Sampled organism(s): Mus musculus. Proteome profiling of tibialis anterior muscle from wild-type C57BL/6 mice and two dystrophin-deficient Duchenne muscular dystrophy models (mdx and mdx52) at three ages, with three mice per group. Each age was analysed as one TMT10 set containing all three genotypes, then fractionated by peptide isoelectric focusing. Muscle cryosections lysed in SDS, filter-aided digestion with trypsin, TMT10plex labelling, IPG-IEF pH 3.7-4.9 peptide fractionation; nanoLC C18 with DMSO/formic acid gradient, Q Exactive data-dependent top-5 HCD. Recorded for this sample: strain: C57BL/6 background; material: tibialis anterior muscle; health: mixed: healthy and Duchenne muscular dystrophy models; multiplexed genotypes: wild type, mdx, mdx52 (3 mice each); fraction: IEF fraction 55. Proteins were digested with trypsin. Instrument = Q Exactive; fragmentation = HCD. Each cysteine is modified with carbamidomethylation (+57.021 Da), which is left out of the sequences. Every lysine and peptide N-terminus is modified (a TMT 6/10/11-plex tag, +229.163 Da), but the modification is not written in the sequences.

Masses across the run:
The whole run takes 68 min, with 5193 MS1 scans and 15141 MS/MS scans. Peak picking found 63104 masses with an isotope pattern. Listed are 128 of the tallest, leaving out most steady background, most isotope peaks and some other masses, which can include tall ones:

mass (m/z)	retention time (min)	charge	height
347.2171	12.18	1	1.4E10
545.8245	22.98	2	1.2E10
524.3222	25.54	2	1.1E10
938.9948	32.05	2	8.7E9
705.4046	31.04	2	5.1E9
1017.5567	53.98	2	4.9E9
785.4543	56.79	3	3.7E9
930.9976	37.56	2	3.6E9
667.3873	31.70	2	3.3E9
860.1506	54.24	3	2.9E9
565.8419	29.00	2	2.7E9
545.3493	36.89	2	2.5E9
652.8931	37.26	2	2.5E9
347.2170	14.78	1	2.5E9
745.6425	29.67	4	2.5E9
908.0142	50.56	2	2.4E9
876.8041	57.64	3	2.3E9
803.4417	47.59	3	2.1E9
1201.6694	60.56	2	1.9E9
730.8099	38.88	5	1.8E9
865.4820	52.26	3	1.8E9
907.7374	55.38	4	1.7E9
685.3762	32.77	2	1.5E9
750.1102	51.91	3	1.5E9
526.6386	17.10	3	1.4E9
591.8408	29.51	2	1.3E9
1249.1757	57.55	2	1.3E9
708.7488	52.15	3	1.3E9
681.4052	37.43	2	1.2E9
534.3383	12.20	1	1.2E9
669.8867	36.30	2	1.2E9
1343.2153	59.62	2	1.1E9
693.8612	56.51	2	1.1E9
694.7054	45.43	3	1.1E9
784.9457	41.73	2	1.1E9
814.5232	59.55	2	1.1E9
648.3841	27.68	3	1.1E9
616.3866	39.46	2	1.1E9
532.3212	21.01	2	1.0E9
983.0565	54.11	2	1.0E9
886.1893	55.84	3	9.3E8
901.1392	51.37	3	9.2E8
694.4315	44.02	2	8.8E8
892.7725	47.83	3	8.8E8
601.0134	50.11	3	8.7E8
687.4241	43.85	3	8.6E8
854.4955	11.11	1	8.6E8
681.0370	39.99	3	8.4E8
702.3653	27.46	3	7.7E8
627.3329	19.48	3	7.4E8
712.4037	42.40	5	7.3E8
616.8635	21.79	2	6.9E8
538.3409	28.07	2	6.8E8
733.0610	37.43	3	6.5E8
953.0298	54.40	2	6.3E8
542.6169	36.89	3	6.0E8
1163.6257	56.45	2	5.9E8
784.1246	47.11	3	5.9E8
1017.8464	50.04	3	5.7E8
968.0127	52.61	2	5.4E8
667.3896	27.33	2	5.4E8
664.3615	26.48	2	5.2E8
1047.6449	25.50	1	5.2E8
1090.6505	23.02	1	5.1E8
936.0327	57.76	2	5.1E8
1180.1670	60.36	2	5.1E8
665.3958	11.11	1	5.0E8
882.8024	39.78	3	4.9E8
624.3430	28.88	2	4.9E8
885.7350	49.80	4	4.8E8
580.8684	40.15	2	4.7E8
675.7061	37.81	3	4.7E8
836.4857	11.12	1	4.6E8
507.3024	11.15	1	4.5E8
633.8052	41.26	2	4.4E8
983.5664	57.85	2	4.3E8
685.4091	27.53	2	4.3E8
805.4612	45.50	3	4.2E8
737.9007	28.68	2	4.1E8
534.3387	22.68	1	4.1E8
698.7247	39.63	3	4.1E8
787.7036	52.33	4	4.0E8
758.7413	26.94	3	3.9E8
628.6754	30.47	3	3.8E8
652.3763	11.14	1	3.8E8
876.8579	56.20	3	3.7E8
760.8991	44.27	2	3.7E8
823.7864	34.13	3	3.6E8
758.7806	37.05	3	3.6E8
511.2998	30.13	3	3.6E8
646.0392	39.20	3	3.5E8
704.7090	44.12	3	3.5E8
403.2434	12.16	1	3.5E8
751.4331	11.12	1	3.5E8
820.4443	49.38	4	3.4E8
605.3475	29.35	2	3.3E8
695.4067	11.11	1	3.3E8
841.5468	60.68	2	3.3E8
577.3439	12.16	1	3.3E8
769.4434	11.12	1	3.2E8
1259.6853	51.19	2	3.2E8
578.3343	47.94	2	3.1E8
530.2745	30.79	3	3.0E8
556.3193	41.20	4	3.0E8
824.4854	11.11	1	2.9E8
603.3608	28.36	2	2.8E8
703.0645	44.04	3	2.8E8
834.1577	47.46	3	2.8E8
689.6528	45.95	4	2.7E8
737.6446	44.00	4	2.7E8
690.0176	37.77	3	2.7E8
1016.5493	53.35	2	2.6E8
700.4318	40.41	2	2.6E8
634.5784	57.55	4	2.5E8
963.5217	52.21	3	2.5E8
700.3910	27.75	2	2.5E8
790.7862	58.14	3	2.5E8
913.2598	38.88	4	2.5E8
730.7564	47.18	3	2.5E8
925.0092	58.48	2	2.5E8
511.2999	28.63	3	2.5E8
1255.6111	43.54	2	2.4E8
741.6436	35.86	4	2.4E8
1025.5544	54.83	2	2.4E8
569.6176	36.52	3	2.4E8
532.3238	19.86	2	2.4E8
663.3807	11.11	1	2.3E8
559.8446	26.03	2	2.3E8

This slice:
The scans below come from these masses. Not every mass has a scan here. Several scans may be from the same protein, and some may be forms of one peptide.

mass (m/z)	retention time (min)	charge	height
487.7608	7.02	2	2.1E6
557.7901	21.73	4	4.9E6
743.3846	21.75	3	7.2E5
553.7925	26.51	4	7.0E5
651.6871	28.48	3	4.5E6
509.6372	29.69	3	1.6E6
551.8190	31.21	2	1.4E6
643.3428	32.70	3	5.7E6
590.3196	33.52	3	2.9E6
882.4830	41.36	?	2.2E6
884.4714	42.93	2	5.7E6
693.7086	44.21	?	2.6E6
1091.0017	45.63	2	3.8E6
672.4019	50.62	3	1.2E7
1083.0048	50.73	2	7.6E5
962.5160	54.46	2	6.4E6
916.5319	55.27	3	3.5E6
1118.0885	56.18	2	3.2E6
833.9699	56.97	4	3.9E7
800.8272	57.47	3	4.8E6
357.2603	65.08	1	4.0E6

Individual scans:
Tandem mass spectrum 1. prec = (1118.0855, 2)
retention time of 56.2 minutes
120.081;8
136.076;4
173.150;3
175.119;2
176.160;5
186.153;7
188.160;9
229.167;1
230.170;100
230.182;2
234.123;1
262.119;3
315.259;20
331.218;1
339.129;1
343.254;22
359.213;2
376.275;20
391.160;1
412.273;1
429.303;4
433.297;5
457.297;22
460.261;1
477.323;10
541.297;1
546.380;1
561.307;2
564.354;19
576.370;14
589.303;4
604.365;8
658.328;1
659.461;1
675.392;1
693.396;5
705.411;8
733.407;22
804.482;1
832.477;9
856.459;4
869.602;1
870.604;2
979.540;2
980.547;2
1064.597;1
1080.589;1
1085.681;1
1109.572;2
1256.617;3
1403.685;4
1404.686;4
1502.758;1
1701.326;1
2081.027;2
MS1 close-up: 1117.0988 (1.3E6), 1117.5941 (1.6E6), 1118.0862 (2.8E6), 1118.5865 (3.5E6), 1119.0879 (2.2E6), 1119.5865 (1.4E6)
Matched peaks: 120.08 = immonium F, 136.08 = immonium Y, 230.17 = intact tag, 234.12 = NF-CO internal, 262.12 = NF internal, 315.26 = a1, 343.25 = b1, 376.28 = y1, 391.16 = NFE internal, 429.30 = a2, 457.30 = b2, 477.32 = y2, 564.35 = y3, 576.37 = a3, 604.37 = b3, 675.39 = y4-H2O, 693.40 = y4, 705.41 = a4, 733.41 = b4, 804.48 = a5, 832.48 = b5, 856.46 = y5, 979.54 = b6, 980.55 = b6 isotope, 1080.59 = b7, 1109.57 = p-NH3^2+, 1256.62 = y9, 1403.69 = y10, 1404.69 = y10 isotope, 1502.76 = y11
ID: INFEVFTD(-18.01)TTYESTK
Posterior probability: 0.70
Also possible: INFEVFTDT(-18.01)TYESTK (confidence 0.10); INFEVFTDTT(-18.01)YESTK (confidence 0.10)
Too few site-determining ions to place the modification firmly.

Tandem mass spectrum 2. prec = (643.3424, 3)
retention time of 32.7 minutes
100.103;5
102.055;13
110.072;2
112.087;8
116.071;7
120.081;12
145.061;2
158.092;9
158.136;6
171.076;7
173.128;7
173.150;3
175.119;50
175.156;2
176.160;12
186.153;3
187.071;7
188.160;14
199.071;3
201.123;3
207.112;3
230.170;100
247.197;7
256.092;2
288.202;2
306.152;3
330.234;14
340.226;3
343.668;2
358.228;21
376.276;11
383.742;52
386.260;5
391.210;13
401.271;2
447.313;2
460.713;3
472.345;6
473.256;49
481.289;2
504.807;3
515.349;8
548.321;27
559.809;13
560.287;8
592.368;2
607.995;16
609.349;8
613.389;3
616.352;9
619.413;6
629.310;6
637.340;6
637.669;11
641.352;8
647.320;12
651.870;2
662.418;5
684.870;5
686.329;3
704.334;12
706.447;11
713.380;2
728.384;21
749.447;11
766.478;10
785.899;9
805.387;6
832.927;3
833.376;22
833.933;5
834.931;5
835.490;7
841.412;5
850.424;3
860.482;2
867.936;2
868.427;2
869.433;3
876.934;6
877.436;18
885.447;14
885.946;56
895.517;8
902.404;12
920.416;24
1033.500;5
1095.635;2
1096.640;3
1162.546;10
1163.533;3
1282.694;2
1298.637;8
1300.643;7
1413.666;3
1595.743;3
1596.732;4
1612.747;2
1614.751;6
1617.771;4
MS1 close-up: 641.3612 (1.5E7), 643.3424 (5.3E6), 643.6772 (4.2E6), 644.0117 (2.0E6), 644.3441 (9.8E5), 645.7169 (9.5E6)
Matched peaks: 102.06 = immonium E, 112.09 = immonium R-NH3, 120.08 = immonium F, 145.06 = SG internal, 158.09 = y1-NH3, 173.13 = SL-CO internal, 175.12 = y1, 187.07 = GQ(+0.98) internal, 201.12 = SL internal, 230.17 = intact tag, 330.23 = a1, 340.23 = y3^2+, 358.23 = b1, 383.74 = y4^2+, 473.26 = b2, 504.81 = y6^2+, 515.35 = y2-NH3, 548.32 = y7^2+, 560.29 = b3, 592.37 = SFK internal, 629.31 = b4-H2O, 637.34 = p-H2O^3+, 637.67 = p-NH3^3+, 641.35 = y9^2+, 647.32 = b4, 662.42 = y3-NH3, 684.87 = y10^2+, 686.33 = b5-H2O, 704.33 = b5, 728.38 = y11^2+, 749.45 = y4-NH3, 766.48 = y4, 785.90 = y12^2+, 805.39 = a6, 833.38 = b6, 895.52 = y5, 902.40 = b7-H2O, 920.42 = b7, 1033.50 = b8, 1095.64 = y7, 1096.64 = y7 isotope, 1162.55 = b9
ID: QDSSGQ(+0.98)SLESFKR
Posterior probability: 0.99

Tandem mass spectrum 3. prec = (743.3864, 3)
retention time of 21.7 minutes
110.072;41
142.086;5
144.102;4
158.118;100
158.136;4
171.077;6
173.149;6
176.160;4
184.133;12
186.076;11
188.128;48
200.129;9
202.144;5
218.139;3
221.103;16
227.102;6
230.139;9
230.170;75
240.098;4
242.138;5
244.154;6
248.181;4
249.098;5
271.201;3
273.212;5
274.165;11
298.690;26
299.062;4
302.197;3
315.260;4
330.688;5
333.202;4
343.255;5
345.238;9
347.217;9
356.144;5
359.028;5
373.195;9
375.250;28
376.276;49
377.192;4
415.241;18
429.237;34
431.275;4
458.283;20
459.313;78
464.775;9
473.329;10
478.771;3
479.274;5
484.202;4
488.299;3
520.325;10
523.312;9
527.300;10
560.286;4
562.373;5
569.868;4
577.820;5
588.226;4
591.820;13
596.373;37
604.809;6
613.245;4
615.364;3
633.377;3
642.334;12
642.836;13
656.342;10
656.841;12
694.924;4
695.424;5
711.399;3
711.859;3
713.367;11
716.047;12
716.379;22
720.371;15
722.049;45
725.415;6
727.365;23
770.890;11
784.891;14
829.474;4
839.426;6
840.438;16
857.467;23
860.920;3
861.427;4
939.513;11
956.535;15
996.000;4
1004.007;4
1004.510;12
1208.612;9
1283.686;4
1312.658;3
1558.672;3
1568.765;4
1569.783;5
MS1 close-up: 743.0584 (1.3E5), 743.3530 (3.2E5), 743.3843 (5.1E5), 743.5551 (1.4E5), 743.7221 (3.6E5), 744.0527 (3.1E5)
Matched peaks: 110.07 = immonium H, 230.17 = intact tag, 298.69 = b3-H2O^2+, 315.26 = a1, 330.69 = y3^2+, 343.26 = b1, 356.14 = PEE internal, 376.28 = y1, 429.24 = b5^2+, 458.28 = b2, 459.31 = y2-CH4SO, 478.77 = b6^2+, 484.20 = PEEQ internal, 523.31 = y2, 527.30 = b7^2+, 591.82 = b8^2+, 596.37 = b3-H2O, 613.25 = PEEQE internal, 656.34 = b9^2+, 656.84 = b9^2+ isotope, 711.40 = b4-NH3, 711.86 = b10-NH3^2+, 720.37 = b10^2+, 722.05 = p-CH4SO^3+, 725.42 = y4-CH4SO, 784.89 = b11^2+, 829.47 = a5, 840.44 = b5-NH3, 857.47 = b5, 939.51 = b6-NH3, 956.54 = b6, 1208.61 = y8-CH4SO, 1568.77 = b11
ID: IDRNEVPEEQEHM(+15.99)K
Posterior probability: 0.99

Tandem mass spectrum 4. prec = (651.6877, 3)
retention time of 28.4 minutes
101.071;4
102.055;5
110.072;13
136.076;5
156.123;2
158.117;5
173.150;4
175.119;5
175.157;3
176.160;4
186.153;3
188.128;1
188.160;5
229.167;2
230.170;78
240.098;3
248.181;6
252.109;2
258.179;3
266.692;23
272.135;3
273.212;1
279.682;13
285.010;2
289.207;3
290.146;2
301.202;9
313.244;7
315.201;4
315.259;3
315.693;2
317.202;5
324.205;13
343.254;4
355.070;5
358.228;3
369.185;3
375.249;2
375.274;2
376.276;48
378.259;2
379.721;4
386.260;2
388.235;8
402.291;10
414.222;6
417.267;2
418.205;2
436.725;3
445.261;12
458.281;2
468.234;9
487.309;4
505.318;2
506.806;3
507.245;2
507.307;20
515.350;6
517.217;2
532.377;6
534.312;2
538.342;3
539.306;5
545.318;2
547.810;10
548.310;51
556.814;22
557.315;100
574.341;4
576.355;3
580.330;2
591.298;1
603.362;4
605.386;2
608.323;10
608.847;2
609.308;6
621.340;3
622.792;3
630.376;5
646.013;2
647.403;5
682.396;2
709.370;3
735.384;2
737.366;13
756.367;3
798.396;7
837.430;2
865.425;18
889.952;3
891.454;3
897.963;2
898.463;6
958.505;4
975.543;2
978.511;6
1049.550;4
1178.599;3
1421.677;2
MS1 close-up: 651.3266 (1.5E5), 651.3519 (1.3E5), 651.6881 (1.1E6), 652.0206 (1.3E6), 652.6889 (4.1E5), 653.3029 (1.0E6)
Matched peaks: 101.07 = immonium Q, 102.06 = immonium E, 136.08 = immonium Y, 230.17 = intact tag, 258.18 = y2-NH3^2+, 266.69 = y2^2+, 289.21 = a1, 315.69 = y3-NH3^2+, 317.20 = b1, 324.21 = y3^2+, 376.28 = y1, 379.72 = y4-NH3^2+, 388.24 = y4^2+, 417.27 = a2, 445.26 = b2, 515.35 = y2-NH3, 532.38 = y2, 580.33 = a3, 591.30 = b3-NH3, 608.32 = b3, 608.85 = y8^2+, 630.38 = y3-NH3, 646.01 = p-NH3^3+, 647.40 = y3, 709.37 = a4, 737.37 = b4, 837.43 = a5, 865.43 = b5, 975.54 = y6, 978.51 = b6, 1049.55 = b7, 1178.60 = b8, 1421.68 = b10
ID: SQYEQLAEQN(+0.98)RK
Posterior probability: 0.99

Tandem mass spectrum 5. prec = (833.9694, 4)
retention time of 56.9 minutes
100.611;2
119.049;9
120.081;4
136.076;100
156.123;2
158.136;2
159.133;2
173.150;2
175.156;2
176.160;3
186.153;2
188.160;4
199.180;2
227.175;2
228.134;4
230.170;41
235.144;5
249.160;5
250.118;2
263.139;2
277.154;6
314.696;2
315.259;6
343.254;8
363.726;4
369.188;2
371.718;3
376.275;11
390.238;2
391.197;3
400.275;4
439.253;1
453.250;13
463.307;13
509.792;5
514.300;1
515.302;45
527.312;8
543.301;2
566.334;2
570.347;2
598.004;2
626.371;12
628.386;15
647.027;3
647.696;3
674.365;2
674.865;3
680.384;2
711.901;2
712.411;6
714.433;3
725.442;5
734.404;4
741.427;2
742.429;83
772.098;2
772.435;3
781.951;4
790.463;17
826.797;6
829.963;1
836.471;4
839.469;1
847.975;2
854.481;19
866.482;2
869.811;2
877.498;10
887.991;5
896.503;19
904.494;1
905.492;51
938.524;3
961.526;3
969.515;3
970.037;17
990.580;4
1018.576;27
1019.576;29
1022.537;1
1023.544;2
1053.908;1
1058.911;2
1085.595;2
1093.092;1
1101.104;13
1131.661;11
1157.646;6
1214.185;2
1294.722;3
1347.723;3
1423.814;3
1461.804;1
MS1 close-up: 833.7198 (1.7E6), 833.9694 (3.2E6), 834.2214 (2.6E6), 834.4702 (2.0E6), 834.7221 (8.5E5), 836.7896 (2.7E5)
Matched peaks: 120.08 = immonium F, 136.08 = immonium Y, 199.18 = LI-CO internal, 227.18 = LI internal, 228.13 = LN internal, 230.17 = intact tag, 235.14 = YV-CO internal, 249.16 = YL-CO internal, 263.14 = YV internal, 277.15 = YL internal, 315.26 = a1, 343.25 = b1, 369.19 = PDR internal, 376.28 = y1, 390.24 = YLI internal, 391.20 = LNY internal, 400.28 = b2, 463.31 = y2, 515.30 = b3, 527.31 = y9^3+, 570.35 = PKD internal, 598.00 = y11^3+, 626.37 = y3, 628.39 = b4, 647.03 = y12^3+, 712.41 = y8^2+, 714.43 = a5, 725.44 = y4, 734.40 = y14^3+, 742.43 = b5, 772.10 = y15^3+, 772.44 = y15^3+ isotope, 781.95 = y9-NH3^2+, 790.46 = y9^2+, 826.80 = b17^3+, 836.47 = y5-H2O, 839.47 = y10-NH3^2+, 847.98 = y10^2+, 854.48 = y5, 869.81 = b18^3+, 877.50 = a6, 887.99 = y11-NH3^2+, 896.50 = y11^2+, 905.49 = b6, 938.52 = PDRPKD internal, 961.53 = y12-NH3^2+, 969.52 = y6, 970.04 = y12^2+, 990.58 = a7, 1018.58 = b7, 1019.58 = y13^2+, 1101.10 = y14^2+, 1131.66 = b8, 1157.65 = y15^2+, 1214.19 = y16^2+, 1294.72 = b9, 1423.81 = y8
ID: LGDLNYLIYVFPDRPKDEVYSK picked at isotope +1
Posterior probability: 0.99

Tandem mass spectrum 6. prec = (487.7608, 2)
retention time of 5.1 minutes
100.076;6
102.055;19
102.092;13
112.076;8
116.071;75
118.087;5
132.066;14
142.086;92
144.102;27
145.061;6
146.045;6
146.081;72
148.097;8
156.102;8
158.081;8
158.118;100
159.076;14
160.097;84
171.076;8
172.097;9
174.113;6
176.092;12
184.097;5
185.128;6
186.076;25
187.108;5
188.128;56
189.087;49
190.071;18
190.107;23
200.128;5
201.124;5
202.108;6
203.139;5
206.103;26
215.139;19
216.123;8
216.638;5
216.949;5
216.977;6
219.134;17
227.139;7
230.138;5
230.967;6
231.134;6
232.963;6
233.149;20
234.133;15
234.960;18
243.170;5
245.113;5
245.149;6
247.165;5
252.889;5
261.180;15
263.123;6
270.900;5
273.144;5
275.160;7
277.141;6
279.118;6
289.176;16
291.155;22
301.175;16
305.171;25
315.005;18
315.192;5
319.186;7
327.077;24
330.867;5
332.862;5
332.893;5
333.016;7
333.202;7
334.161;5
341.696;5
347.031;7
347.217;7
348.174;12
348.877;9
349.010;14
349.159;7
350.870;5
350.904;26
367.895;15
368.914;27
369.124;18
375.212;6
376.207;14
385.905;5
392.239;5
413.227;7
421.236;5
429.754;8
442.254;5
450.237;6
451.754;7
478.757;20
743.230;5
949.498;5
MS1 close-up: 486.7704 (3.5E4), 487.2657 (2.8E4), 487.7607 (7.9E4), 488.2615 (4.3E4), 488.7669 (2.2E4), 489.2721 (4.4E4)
Matched peaks: no ion series assigned
ID: no peptide assigned

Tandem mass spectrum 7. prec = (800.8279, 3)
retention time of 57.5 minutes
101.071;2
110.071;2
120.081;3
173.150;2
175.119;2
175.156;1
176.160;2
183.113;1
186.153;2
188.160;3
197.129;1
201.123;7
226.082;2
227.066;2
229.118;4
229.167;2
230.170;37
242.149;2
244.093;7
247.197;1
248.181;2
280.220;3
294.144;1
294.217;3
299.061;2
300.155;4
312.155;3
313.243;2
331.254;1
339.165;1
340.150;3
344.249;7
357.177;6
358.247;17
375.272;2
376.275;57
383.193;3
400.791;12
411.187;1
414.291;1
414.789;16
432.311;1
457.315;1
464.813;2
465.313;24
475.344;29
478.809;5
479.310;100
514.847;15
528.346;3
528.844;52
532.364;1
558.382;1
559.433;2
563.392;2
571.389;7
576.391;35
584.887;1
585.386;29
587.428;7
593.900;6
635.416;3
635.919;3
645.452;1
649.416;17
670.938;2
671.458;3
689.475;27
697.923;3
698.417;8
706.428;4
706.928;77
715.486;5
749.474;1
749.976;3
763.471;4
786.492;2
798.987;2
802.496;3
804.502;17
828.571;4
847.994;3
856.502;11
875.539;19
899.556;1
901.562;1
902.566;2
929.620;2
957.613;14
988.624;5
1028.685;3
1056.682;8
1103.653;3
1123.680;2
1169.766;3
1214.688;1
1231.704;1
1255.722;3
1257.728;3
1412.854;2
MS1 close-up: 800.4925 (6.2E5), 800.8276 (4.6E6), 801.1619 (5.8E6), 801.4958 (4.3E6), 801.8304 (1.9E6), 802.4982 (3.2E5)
Matched peaks: 101.07 = immonium Q, 183.11 = TV-H2O internal, 201.12 = TV internal, 229.12 = EV internal, 230.17 = intact tag, 242.15 = QL internal, 244.09 = QD internal, 294.22 = b1^2+, 300.16 = DIA internal, 357.18 = LQD internal, 358.25 = b2^2+, 376.28 = y1, 414.79 = b3^2+, 475.34 = y2, 479.31 = b4^2+, 528.84 = b5^2+, 558.38 = y3-H2O, 559.43 = a1, 576.39 = y3, 585.39 = b6^2+, 587.43 = b1, 649.42 = b7^2+, 689.48 = y4, 697.92 = b8-H2O^2+, 698.42 = b8-NH3^2+, 706.93 = b8^2+, 715.49 = b2, 763.47 = b9^2+, 786.49 = y5-H2O, 798.99 = b10^2+, 804.50 = y5, 828.57 = b3, 847.99 = b11-NH3^2+, 856.50 = b11^2+, 875.54 = y6, 929.62 = a4, 957.61 = b4, 988.62 = y7, 1028.69 = a5, 1056.68 = b5, 1103.65 = y8, 1169.77 = b6, 1214.69 = y9-NH3, 1231.70 = y9, 1412.85 = b8
ID: KQLEVLQDIADLTVK
Posterior probability: 0.99

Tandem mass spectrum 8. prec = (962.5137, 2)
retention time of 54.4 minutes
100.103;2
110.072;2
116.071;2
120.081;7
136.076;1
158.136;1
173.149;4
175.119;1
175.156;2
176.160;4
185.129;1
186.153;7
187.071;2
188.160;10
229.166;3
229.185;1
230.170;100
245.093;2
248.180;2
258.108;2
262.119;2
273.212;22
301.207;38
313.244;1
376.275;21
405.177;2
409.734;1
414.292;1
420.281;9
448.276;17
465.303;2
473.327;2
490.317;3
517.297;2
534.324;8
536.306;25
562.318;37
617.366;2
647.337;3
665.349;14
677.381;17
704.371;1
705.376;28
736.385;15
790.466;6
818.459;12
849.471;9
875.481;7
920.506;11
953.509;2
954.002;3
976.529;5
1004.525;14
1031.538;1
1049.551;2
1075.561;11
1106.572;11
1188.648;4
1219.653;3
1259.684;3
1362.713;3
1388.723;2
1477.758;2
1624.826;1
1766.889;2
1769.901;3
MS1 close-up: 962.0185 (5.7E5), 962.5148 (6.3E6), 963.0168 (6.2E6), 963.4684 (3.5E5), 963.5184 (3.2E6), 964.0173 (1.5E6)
Matched peaks: 120.08 = immonium F, 185.13 = AL internal, 187.07 = GE internal, 230.17 = intact tag, 258.11 = NE(+14.02) internal, 262.12 = FN internal, 273.21 = a1, 301.21 = b1, 376.28 = y1, 405.18 = FNE(+14.02) internal, 420.28 = a2, 448.28 = b2, 534.32 = a3, 536.31 = y2, 562.32 = b3, 647.34 = y3-H2O, 665.35 = y3, 677.38 = a4, 705.38 = b4, 736.39 = y4, 790.47 = a5, 818.46 = b5, 849.47 = y5, 875.48 = b6, 920.51 = y6, 953.51 = p-H2O^2+, 954.00 = p-NH3^2+, 976.53 = a7, 1004.53 = b7, 1031.54 = y7-H2O, 1049.55 = y7, 1075.56 = b8, 1106.57 = y8, 1188.65 = b9, 1219.65 = y9, 1259.68 = b10, 1362.71 = y10, 1388.72 = b11
ID: AFNE(+14.02)LGEALAECK
Posterior probability: 0.90

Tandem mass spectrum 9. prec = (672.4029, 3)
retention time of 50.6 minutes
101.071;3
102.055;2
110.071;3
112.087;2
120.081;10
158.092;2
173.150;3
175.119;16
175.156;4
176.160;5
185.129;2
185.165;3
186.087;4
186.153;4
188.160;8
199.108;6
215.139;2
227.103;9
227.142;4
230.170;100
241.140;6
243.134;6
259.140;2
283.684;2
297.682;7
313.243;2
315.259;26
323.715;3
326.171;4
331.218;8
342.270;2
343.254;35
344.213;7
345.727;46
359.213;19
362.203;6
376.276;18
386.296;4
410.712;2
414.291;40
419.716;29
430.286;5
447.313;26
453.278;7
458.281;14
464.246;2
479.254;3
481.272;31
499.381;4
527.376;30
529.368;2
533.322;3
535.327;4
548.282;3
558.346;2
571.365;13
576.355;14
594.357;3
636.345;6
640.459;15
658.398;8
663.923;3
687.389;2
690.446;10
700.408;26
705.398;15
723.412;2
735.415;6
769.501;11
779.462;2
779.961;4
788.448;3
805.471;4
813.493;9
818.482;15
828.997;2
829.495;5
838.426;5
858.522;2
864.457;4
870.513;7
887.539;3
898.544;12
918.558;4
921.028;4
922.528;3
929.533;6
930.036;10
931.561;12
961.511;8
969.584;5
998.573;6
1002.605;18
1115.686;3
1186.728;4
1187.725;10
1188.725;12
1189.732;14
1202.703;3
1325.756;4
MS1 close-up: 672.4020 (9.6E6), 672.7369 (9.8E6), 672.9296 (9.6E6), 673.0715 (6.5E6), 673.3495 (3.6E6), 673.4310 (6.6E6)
Matched peaks: 101.07 = immonium Q, 102.06 = immonium E, 112.09 = immonium R-NH3, 158.09 = y1-NH3, 175.12 = y1, 230.17 = intact tag, 331.22 = a1, 345.73 = y4^2+, 359.21 = b1, 430.29 = a2, 458.28 = b2, 571.37 = b3, 658.40 = y10^2+, 690.45 = y4, 700.41 = b4, 779.46 = y12^2+, 779.96 = y12^2+ isotope, 788.45 = y5-NH3, 805.47 = y5, 813.49 = b5, 829.00 = y13^2+, 870.51 = b6, 918.56 = y6, 998.57 = b7, 1202.70 = y9, 1325.76 = b10
ID: EVLELGQVLDTGKR
Posterior probability: 0.99

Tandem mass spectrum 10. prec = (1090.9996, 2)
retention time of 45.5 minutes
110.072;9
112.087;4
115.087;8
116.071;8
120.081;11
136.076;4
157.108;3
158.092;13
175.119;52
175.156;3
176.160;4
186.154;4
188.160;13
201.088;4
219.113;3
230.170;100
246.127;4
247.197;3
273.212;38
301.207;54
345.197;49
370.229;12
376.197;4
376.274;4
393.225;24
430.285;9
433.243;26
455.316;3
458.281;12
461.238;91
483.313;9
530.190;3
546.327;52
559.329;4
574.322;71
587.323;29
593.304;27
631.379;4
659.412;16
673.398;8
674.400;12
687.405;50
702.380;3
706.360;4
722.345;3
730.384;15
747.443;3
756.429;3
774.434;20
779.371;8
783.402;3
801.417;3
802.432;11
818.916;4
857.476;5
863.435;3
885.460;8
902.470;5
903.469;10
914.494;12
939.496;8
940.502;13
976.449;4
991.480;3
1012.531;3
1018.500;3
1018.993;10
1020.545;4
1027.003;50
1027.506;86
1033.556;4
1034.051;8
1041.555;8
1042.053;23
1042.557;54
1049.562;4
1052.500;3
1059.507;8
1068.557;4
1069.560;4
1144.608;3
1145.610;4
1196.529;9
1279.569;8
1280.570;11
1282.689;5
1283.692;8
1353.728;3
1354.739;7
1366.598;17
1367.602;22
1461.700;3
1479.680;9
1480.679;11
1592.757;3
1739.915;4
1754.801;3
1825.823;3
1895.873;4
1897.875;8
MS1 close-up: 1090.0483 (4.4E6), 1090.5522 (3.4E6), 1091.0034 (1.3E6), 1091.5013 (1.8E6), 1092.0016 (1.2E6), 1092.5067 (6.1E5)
Matched peaks: 112.09 = immonium R-NH3, 120.08 = immonium F, 136.08 = immonium Y, 157.11 = y1-H2O, 158.09 = y1-NH3, 175.12 = y1, 230.17 = intact tag, 273.21 = a1, 301.21 = b1, 376.20 = y3-NH3, 393.23 = y3, 433.24 = a2, 461.24 = b2, 546.33 = a3, 574.32 = b3, 593.30 = y5, 659.41 = a4, 687.41 = b4, 722.35 = y6, 756.43 = b5-H2O, 774.43 = b5, 779.37 = y7, 857.48 = b6-CH4SO, 903.47 = b6-H2O, 914.49 = b7-CH4SO, 976.45 = y9-CH4SO, 1196.53 = y11-CH4SO
ID: ACLISM(+15.99)GYNM(+15.99)GEAEFAR
Posterior probability: 0.99

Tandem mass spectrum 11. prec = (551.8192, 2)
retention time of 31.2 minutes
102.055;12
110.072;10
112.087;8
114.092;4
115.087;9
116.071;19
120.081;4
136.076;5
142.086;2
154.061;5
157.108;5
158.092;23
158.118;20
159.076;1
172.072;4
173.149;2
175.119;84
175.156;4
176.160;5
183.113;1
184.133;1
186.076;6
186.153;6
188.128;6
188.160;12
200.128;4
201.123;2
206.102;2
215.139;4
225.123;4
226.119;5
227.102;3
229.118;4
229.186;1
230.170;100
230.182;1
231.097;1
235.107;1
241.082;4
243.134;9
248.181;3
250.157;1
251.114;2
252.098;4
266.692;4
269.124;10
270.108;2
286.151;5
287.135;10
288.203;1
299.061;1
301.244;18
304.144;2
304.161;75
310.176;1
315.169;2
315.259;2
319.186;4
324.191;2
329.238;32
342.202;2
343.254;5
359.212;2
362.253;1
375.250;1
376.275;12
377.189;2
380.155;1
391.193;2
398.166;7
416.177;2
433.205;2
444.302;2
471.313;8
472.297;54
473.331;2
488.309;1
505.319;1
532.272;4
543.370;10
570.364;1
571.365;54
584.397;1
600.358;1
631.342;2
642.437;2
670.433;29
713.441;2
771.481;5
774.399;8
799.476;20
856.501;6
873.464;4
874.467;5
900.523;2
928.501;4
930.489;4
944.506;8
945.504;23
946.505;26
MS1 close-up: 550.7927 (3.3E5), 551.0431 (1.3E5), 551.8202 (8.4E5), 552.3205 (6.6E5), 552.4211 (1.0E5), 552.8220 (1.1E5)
Matched peaks: 102.06 = immonium E, 112.09 = immonium R-NH3, 157.11 = y1-H2O, 158.09 = y1-NH3, 175.12 = y1, 201.12 = VE-CO internal, 215.14 = E(+14.02)V-CO internal, 225.12 = E(+14.02)V-H2O internal, 229.12 = VE internal, 230.17 = intact tag, 243.13 = E(+14.02)V internal, 286.15 = y2-H2O, 287.14 = y2-NH3, 301.24 = a1, 304.16 = y2, 324.19 = E(+14.02)VV-H2O internal, 329.24 = b1, 342.20 = E(+14.02)VV internal, 416.18 = y3-NH3, 433.21 = y3, 444.30 = a2, 472.30 = b2, 532.27 = y4, 543.37 = a3, 571.37 = b3, 631.34 = y5, 642.44 = a4, 670.43 = b4, 771.48 = a5, 774.40 = y6, 799.48 = b5
ID: VE(+14.02)VVEER
Posterior probability: 0.90

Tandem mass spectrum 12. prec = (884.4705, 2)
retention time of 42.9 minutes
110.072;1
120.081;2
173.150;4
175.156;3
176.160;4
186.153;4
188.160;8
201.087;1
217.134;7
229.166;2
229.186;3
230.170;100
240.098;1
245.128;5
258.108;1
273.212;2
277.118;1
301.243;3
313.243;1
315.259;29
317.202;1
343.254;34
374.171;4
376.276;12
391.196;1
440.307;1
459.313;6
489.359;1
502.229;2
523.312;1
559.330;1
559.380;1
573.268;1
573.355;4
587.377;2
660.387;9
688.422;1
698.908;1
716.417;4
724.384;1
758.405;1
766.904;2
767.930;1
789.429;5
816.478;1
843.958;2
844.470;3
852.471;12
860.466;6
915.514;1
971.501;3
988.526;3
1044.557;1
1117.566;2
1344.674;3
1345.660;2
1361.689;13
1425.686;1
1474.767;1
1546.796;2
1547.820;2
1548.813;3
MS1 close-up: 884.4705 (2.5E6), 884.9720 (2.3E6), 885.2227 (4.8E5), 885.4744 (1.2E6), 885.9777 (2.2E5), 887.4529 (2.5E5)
Matched peaks: 120.08 = immonium F, 230.17 = intact tag, 315.26 = a1, 343.25 = b1, 374.17 = PFE internal, 376.28 = y1, 440.31 = b2, 459.31 = y2-CH4SO, 502.23 = PFEQ internal, 523.31 = y2, 559.38 = a3, 573.27 = PFEQA internal, 573.36 = y3-CH4SO, 587.38 = b3, 660.39 = y4-CH4SO, 688.42 = a4, 716.42 = b4, 724.38 = y4, 789.43 = y5-CH4SO, 816.48 = a5, 844.47 = b5, 852.47 = p-CH4SO^2+, 860.47 = y6-CH4SO, 915.51 = b6, 988.53 = y7-CH4SO, 1044.56 = b7, 1117.57 = y8-CH4SO, 1361.69 = y10-CH4SO, 1425.69 = y10
ID: LPFEQAESNM(+15.99)K
Posterior probability: 0.99

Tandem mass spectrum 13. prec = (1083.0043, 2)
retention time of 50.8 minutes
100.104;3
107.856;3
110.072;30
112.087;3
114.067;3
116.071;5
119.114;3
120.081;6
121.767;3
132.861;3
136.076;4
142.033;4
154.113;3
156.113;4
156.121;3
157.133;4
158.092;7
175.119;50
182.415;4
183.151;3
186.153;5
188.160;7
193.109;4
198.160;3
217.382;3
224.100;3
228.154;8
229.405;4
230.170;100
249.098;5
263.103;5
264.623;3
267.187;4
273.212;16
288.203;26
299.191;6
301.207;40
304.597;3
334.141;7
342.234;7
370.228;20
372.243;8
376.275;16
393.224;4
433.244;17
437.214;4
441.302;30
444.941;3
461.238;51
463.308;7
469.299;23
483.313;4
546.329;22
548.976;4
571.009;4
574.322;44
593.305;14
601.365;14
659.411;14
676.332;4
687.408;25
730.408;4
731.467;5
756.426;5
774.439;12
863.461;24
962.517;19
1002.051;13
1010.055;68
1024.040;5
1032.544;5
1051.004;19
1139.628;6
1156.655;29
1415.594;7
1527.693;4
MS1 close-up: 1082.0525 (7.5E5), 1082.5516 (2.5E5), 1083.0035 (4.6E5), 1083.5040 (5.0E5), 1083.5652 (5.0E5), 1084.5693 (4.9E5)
Against scan 10, the neutral mass is about 15.99 Da lighter. The peaks in common include that scan's b1, b2, b3, b4, b5, y1, y3 and y5.
Matched peaks: 112.09 = immonium R-NH3, 120.08 = immonium F, 136.08 = immonium Y, 158.09 = y1-NH3, 175.12 = y1, 230.17 = intact tag, 273.21 = a1, 301.21 = b1, 393.22 = y3, 433.24 = a2, 461.24 = b2, 546.33 = a3, 574.32 = b3, 593.31 = y5, 659.41 = a4, 687.41 = b4, 756.43 = b5-H2O, 774.44 = b5, 1051.00 = p-CH4SO^2+, 1527.69 = y14-CH4SO
ID: ACLISMGYNM(+15.99)GEAEFAR
Posterior probability: 0.75
Also possible: ACLISM(+15.99)GYNMGEAEFAR (confidence 0.20)
Too few site-determining ions to place the modification firmly.

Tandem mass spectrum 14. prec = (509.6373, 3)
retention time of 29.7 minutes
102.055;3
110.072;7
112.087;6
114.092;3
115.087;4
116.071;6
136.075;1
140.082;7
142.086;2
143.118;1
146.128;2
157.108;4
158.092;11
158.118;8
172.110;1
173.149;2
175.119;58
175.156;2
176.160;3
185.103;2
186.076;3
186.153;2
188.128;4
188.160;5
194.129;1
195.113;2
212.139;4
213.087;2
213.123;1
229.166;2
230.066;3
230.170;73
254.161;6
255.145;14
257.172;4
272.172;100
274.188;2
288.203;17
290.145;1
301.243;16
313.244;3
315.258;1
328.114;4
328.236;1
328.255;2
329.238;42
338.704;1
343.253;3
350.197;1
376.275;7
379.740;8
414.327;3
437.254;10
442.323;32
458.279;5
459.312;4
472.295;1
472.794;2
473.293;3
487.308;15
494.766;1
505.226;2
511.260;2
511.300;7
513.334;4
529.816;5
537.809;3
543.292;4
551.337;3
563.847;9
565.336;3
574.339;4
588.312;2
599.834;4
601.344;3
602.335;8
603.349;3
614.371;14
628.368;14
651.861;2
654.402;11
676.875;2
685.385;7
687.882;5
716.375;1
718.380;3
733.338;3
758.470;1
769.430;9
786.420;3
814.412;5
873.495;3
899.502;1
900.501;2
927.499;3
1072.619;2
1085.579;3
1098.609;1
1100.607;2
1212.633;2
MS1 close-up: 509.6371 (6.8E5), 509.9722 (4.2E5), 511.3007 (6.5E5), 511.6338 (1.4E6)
Matched peaks: 102.06 = immonium E, 112.09 = immonium R-NH3, 157.11 = y1-H2O, 158.09 = y1-NH3, 175.12 = y1, 213.09 = PD internal, 230.17 = intact tag, 254.16 = y2-H2O, 255.15 = y2-NH3, 272.17 = y2, 301.24 = a1, 328.11 = PDD internal, 329.24 = b1, 379.74 = y4^2+, 414.33 = a2, 437.25 = y5^2+, 442.32 = b2, 459.31 = KE-CO internal, 473.29 = DK internal, 487.31 = KE internal, 494.77 = y6^2+, 543.29 = y7^2+, 563.85 = b6^2+, 599.83 = y8^2+, 602.34 = DKE internal, 628.37 = b7^2+, 654.40 = b4, 758.47 = y4, 769.43 = b5, 814.41 = PDDKE internal, 873.50 = y5, 1085.58 = y7
ID: VLPDDKEPR
Posterior probability: 0.99

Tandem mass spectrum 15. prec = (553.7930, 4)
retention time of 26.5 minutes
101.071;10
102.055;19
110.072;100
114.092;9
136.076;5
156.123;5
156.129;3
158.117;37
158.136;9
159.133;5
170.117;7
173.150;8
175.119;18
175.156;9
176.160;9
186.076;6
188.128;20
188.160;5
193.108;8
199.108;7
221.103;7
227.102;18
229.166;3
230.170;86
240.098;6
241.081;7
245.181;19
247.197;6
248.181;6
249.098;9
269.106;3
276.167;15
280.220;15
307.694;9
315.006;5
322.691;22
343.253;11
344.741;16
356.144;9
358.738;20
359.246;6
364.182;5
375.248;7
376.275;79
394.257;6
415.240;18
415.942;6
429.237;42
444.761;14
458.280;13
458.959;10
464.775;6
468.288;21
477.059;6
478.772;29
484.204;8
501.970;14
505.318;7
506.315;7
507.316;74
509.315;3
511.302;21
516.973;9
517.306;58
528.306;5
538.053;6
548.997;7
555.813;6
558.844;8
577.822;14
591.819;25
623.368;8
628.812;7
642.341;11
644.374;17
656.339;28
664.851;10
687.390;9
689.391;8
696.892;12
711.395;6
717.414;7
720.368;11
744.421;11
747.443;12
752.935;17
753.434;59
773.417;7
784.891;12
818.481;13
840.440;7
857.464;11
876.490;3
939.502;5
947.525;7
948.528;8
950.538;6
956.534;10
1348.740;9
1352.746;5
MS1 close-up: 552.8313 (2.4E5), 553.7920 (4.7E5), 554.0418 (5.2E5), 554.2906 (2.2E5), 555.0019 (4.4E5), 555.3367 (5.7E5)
Compared with scan 3, the neutral mass is about 15.99 Da lighter. The peaks in common include scan 3's b5^2+, b6, b6^2+, b8^2+, b9^2+, b10^2+, b11^2+ and y1. Moved by the same mass, divided by the ion's charge: scan 3's y2 to 507.32, y3^2+ to 322.69.
Matched peaks: 101.07 = immonium Q, 102.06 = immonium E, 110.07 = immonium H, 230.17 = intact tag, 307.69 = b3^2+, 322.69 = y3^2+, 343.25 = b1, 356.14 = PEE internal, 359.25 = y1-NH3, 376.28 = y1, 429.24 = b5^2+, 458.28 = b2, 478.77 = b6^2+, 484.20 = PEEQ internal, 507.32 = y2, 591.82 = b8^2+, 628.81 = y8^2+, 644.37 = y3, 656.34 = b9^2+, 711.40 = b4-NH3, 720.37 = b10^2+, 773.42 = y4, 784.89 = b11^2+, 840.44 = b5-NH3, 857.46 = b5, 939.50 = b6-NH3, 956.53 = b6
ID: IDRNEVPEEQEHMK
Posterior probability: 0.99

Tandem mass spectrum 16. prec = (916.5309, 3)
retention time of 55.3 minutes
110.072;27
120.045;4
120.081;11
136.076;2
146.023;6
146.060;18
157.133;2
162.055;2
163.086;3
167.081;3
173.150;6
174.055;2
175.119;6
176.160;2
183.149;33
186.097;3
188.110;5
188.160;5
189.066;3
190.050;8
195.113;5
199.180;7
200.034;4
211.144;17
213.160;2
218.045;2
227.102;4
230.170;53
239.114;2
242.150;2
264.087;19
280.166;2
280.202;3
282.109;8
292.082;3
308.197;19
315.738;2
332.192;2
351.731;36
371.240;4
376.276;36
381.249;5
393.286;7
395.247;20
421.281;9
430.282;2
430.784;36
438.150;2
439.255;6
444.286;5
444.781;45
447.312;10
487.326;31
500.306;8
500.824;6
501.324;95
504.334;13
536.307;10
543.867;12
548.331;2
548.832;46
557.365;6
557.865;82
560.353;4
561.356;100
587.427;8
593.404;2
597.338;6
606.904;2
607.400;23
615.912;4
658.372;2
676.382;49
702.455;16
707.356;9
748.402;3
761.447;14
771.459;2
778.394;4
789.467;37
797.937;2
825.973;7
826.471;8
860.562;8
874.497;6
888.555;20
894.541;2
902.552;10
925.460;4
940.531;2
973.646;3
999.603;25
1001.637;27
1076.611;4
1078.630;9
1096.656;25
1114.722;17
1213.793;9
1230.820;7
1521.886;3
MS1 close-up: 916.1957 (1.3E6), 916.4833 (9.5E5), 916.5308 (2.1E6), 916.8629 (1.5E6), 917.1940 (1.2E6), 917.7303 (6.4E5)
Matched peaks: no ion series assigned
ID: no reliable match

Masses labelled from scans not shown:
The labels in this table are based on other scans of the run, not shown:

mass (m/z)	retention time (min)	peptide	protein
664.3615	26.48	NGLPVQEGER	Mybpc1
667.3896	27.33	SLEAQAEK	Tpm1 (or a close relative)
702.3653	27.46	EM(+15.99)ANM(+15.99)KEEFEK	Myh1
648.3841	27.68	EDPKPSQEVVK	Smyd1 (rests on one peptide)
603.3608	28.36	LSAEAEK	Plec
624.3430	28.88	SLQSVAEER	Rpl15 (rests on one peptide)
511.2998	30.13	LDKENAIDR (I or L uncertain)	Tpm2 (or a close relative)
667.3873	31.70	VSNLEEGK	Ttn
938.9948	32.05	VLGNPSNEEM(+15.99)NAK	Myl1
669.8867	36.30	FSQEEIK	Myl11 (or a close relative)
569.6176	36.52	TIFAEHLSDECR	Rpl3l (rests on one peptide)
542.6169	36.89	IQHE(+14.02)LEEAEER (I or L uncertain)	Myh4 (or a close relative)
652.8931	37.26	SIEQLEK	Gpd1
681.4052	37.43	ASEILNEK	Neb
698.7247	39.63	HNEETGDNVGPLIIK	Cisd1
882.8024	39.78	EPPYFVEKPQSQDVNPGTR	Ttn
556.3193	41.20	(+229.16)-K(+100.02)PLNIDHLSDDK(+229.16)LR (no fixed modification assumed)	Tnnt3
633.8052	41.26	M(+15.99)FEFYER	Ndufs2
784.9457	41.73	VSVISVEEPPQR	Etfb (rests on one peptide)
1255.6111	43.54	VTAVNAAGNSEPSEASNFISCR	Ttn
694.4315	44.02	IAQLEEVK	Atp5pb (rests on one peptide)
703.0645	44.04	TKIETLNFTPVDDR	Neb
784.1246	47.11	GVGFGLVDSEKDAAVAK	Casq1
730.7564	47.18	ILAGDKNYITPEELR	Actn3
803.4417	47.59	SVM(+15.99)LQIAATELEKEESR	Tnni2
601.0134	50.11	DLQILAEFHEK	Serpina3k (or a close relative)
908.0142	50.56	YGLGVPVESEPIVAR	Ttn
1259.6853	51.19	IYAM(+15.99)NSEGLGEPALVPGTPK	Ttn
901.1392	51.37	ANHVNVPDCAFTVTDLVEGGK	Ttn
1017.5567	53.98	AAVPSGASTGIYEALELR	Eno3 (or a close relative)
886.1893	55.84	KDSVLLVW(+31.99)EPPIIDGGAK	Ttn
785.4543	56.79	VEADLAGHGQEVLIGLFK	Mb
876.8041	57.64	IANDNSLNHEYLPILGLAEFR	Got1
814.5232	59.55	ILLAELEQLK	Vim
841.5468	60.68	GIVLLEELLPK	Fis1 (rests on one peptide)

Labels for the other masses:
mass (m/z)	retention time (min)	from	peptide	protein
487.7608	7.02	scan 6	not assigned	-
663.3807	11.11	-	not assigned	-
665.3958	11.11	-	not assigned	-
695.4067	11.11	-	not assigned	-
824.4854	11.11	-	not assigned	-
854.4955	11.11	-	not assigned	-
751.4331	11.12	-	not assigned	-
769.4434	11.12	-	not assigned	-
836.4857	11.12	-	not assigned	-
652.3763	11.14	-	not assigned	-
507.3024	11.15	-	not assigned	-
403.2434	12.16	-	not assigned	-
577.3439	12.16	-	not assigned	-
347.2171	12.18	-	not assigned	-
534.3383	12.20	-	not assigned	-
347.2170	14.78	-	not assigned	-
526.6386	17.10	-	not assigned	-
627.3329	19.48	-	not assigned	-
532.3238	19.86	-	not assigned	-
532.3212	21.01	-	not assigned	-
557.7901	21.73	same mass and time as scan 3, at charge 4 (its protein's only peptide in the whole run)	IDRNEVPEEQEHM(+15.99)K	Agpat5 (rests on one peptide)
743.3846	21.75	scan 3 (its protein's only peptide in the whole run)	IDRNEVPEEQEHM(+15.99)K	Agpat5 (rests on one peptide)
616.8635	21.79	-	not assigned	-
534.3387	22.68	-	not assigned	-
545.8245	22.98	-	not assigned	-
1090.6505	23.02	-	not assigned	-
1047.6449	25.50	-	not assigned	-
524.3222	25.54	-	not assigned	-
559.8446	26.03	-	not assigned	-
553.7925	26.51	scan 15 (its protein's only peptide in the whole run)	IDRNEVPEEQEHMK	Agpat5 (rests on one peptide)
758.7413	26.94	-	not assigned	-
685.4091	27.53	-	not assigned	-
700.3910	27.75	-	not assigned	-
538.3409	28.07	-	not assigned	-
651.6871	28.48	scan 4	SQYEQLAEQN(+0.98)RK	KRT10 of Homo sapiens (or a close relative), a contaminant
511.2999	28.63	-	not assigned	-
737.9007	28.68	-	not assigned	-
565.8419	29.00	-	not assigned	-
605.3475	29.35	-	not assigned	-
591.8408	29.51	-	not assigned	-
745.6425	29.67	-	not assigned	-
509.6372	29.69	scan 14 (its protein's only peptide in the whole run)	VLPDDKEPR	Cyp4f3 (rests on one peptide)
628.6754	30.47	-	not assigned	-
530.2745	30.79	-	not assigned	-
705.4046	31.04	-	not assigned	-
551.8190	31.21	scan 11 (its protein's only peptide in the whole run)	VE(+14.02)VVEER	Mvp (rests on one peptide)
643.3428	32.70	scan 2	QDSSGQ(+0.98)SLESFKR	Mybpc2
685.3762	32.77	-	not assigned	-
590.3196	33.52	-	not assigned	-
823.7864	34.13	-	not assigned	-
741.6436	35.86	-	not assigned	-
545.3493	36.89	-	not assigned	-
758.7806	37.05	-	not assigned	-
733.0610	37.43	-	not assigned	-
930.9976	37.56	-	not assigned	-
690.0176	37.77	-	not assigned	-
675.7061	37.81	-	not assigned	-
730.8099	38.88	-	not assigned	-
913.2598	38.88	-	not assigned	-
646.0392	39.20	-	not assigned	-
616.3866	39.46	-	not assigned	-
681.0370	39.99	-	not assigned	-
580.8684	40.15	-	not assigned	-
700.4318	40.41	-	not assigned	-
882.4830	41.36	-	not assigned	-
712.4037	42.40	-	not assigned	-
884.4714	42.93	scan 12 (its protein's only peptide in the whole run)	LPFEQAESNM(+15.99)K	Vps11 (rests on one peptide)
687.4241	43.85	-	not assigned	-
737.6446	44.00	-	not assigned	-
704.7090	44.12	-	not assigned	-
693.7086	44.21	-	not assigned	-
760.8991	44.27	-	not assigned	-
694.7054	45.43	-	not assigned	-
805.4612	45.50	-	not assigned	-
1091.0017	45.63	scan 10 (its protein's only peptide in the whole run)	ACLISM(+15.99)GYNM(+15.99)GEAEFAR	Actn1 (rests on one peptide)
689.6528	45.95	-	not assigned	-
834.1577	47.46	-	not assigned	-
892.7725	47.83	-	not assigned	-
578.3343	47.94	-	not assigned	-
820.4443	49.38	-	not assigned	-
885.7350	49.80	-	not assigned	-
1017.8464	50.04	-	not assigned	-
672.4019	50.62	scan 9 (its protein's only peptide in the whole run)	EVLELGQVLDTGKR	Cnpy4 (rests on one peptide)
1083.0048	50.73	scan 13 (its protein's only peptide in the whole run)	ACLISMGYNM(+15.99)GEAEFAR (site uncertain)	Actn1 (rests on one peptide)
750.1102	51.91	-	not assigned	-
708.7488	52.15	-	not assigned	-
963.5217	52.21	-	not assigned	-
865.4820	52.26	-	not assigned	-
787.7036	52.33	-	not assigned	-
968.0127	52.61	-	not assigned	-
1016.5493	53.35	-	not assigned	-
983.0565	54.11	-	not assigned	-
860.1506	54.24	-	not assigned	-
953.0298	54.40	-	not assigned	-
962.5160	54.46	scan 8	AFNE(+14.02)LGEALAECK	Mybpc2
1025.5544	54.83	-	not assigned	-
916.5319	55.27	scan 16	not assigned	-
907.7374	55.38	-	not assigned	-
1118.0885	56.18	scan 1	INFEVFTD(-18.01)TTYESTK (site uncertain)	Mybpc2
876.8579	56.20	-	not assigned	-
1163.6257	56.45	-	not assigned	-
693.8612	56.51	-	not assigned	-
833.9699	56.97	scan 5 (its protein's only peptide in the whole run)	LGDLNYLIYVFPDRPKDEVYSK picked at isotope +1	Stat5b (rests on one peptide)
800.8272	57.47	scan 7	KQLEVLQDIADLTVK	Mybpc2
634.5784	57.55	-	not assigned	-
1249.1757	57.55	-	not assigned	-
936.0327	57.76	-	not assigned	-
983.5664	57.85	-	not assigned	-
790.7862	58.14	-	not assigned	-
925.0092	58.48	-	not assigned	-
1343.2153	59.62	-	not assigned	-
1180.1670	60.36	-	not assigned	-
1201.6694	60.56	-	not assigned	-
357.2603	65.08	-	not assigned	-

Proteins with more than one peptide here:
- Scans 1, 2, 7 and 8: 4 peptides of Myosin-binding protein C, fast-type (Mybpc2, Q5XKE0). These scans cover residues 154-166, 432-446, 683-697 and 1117-1129 of its 1136 residues.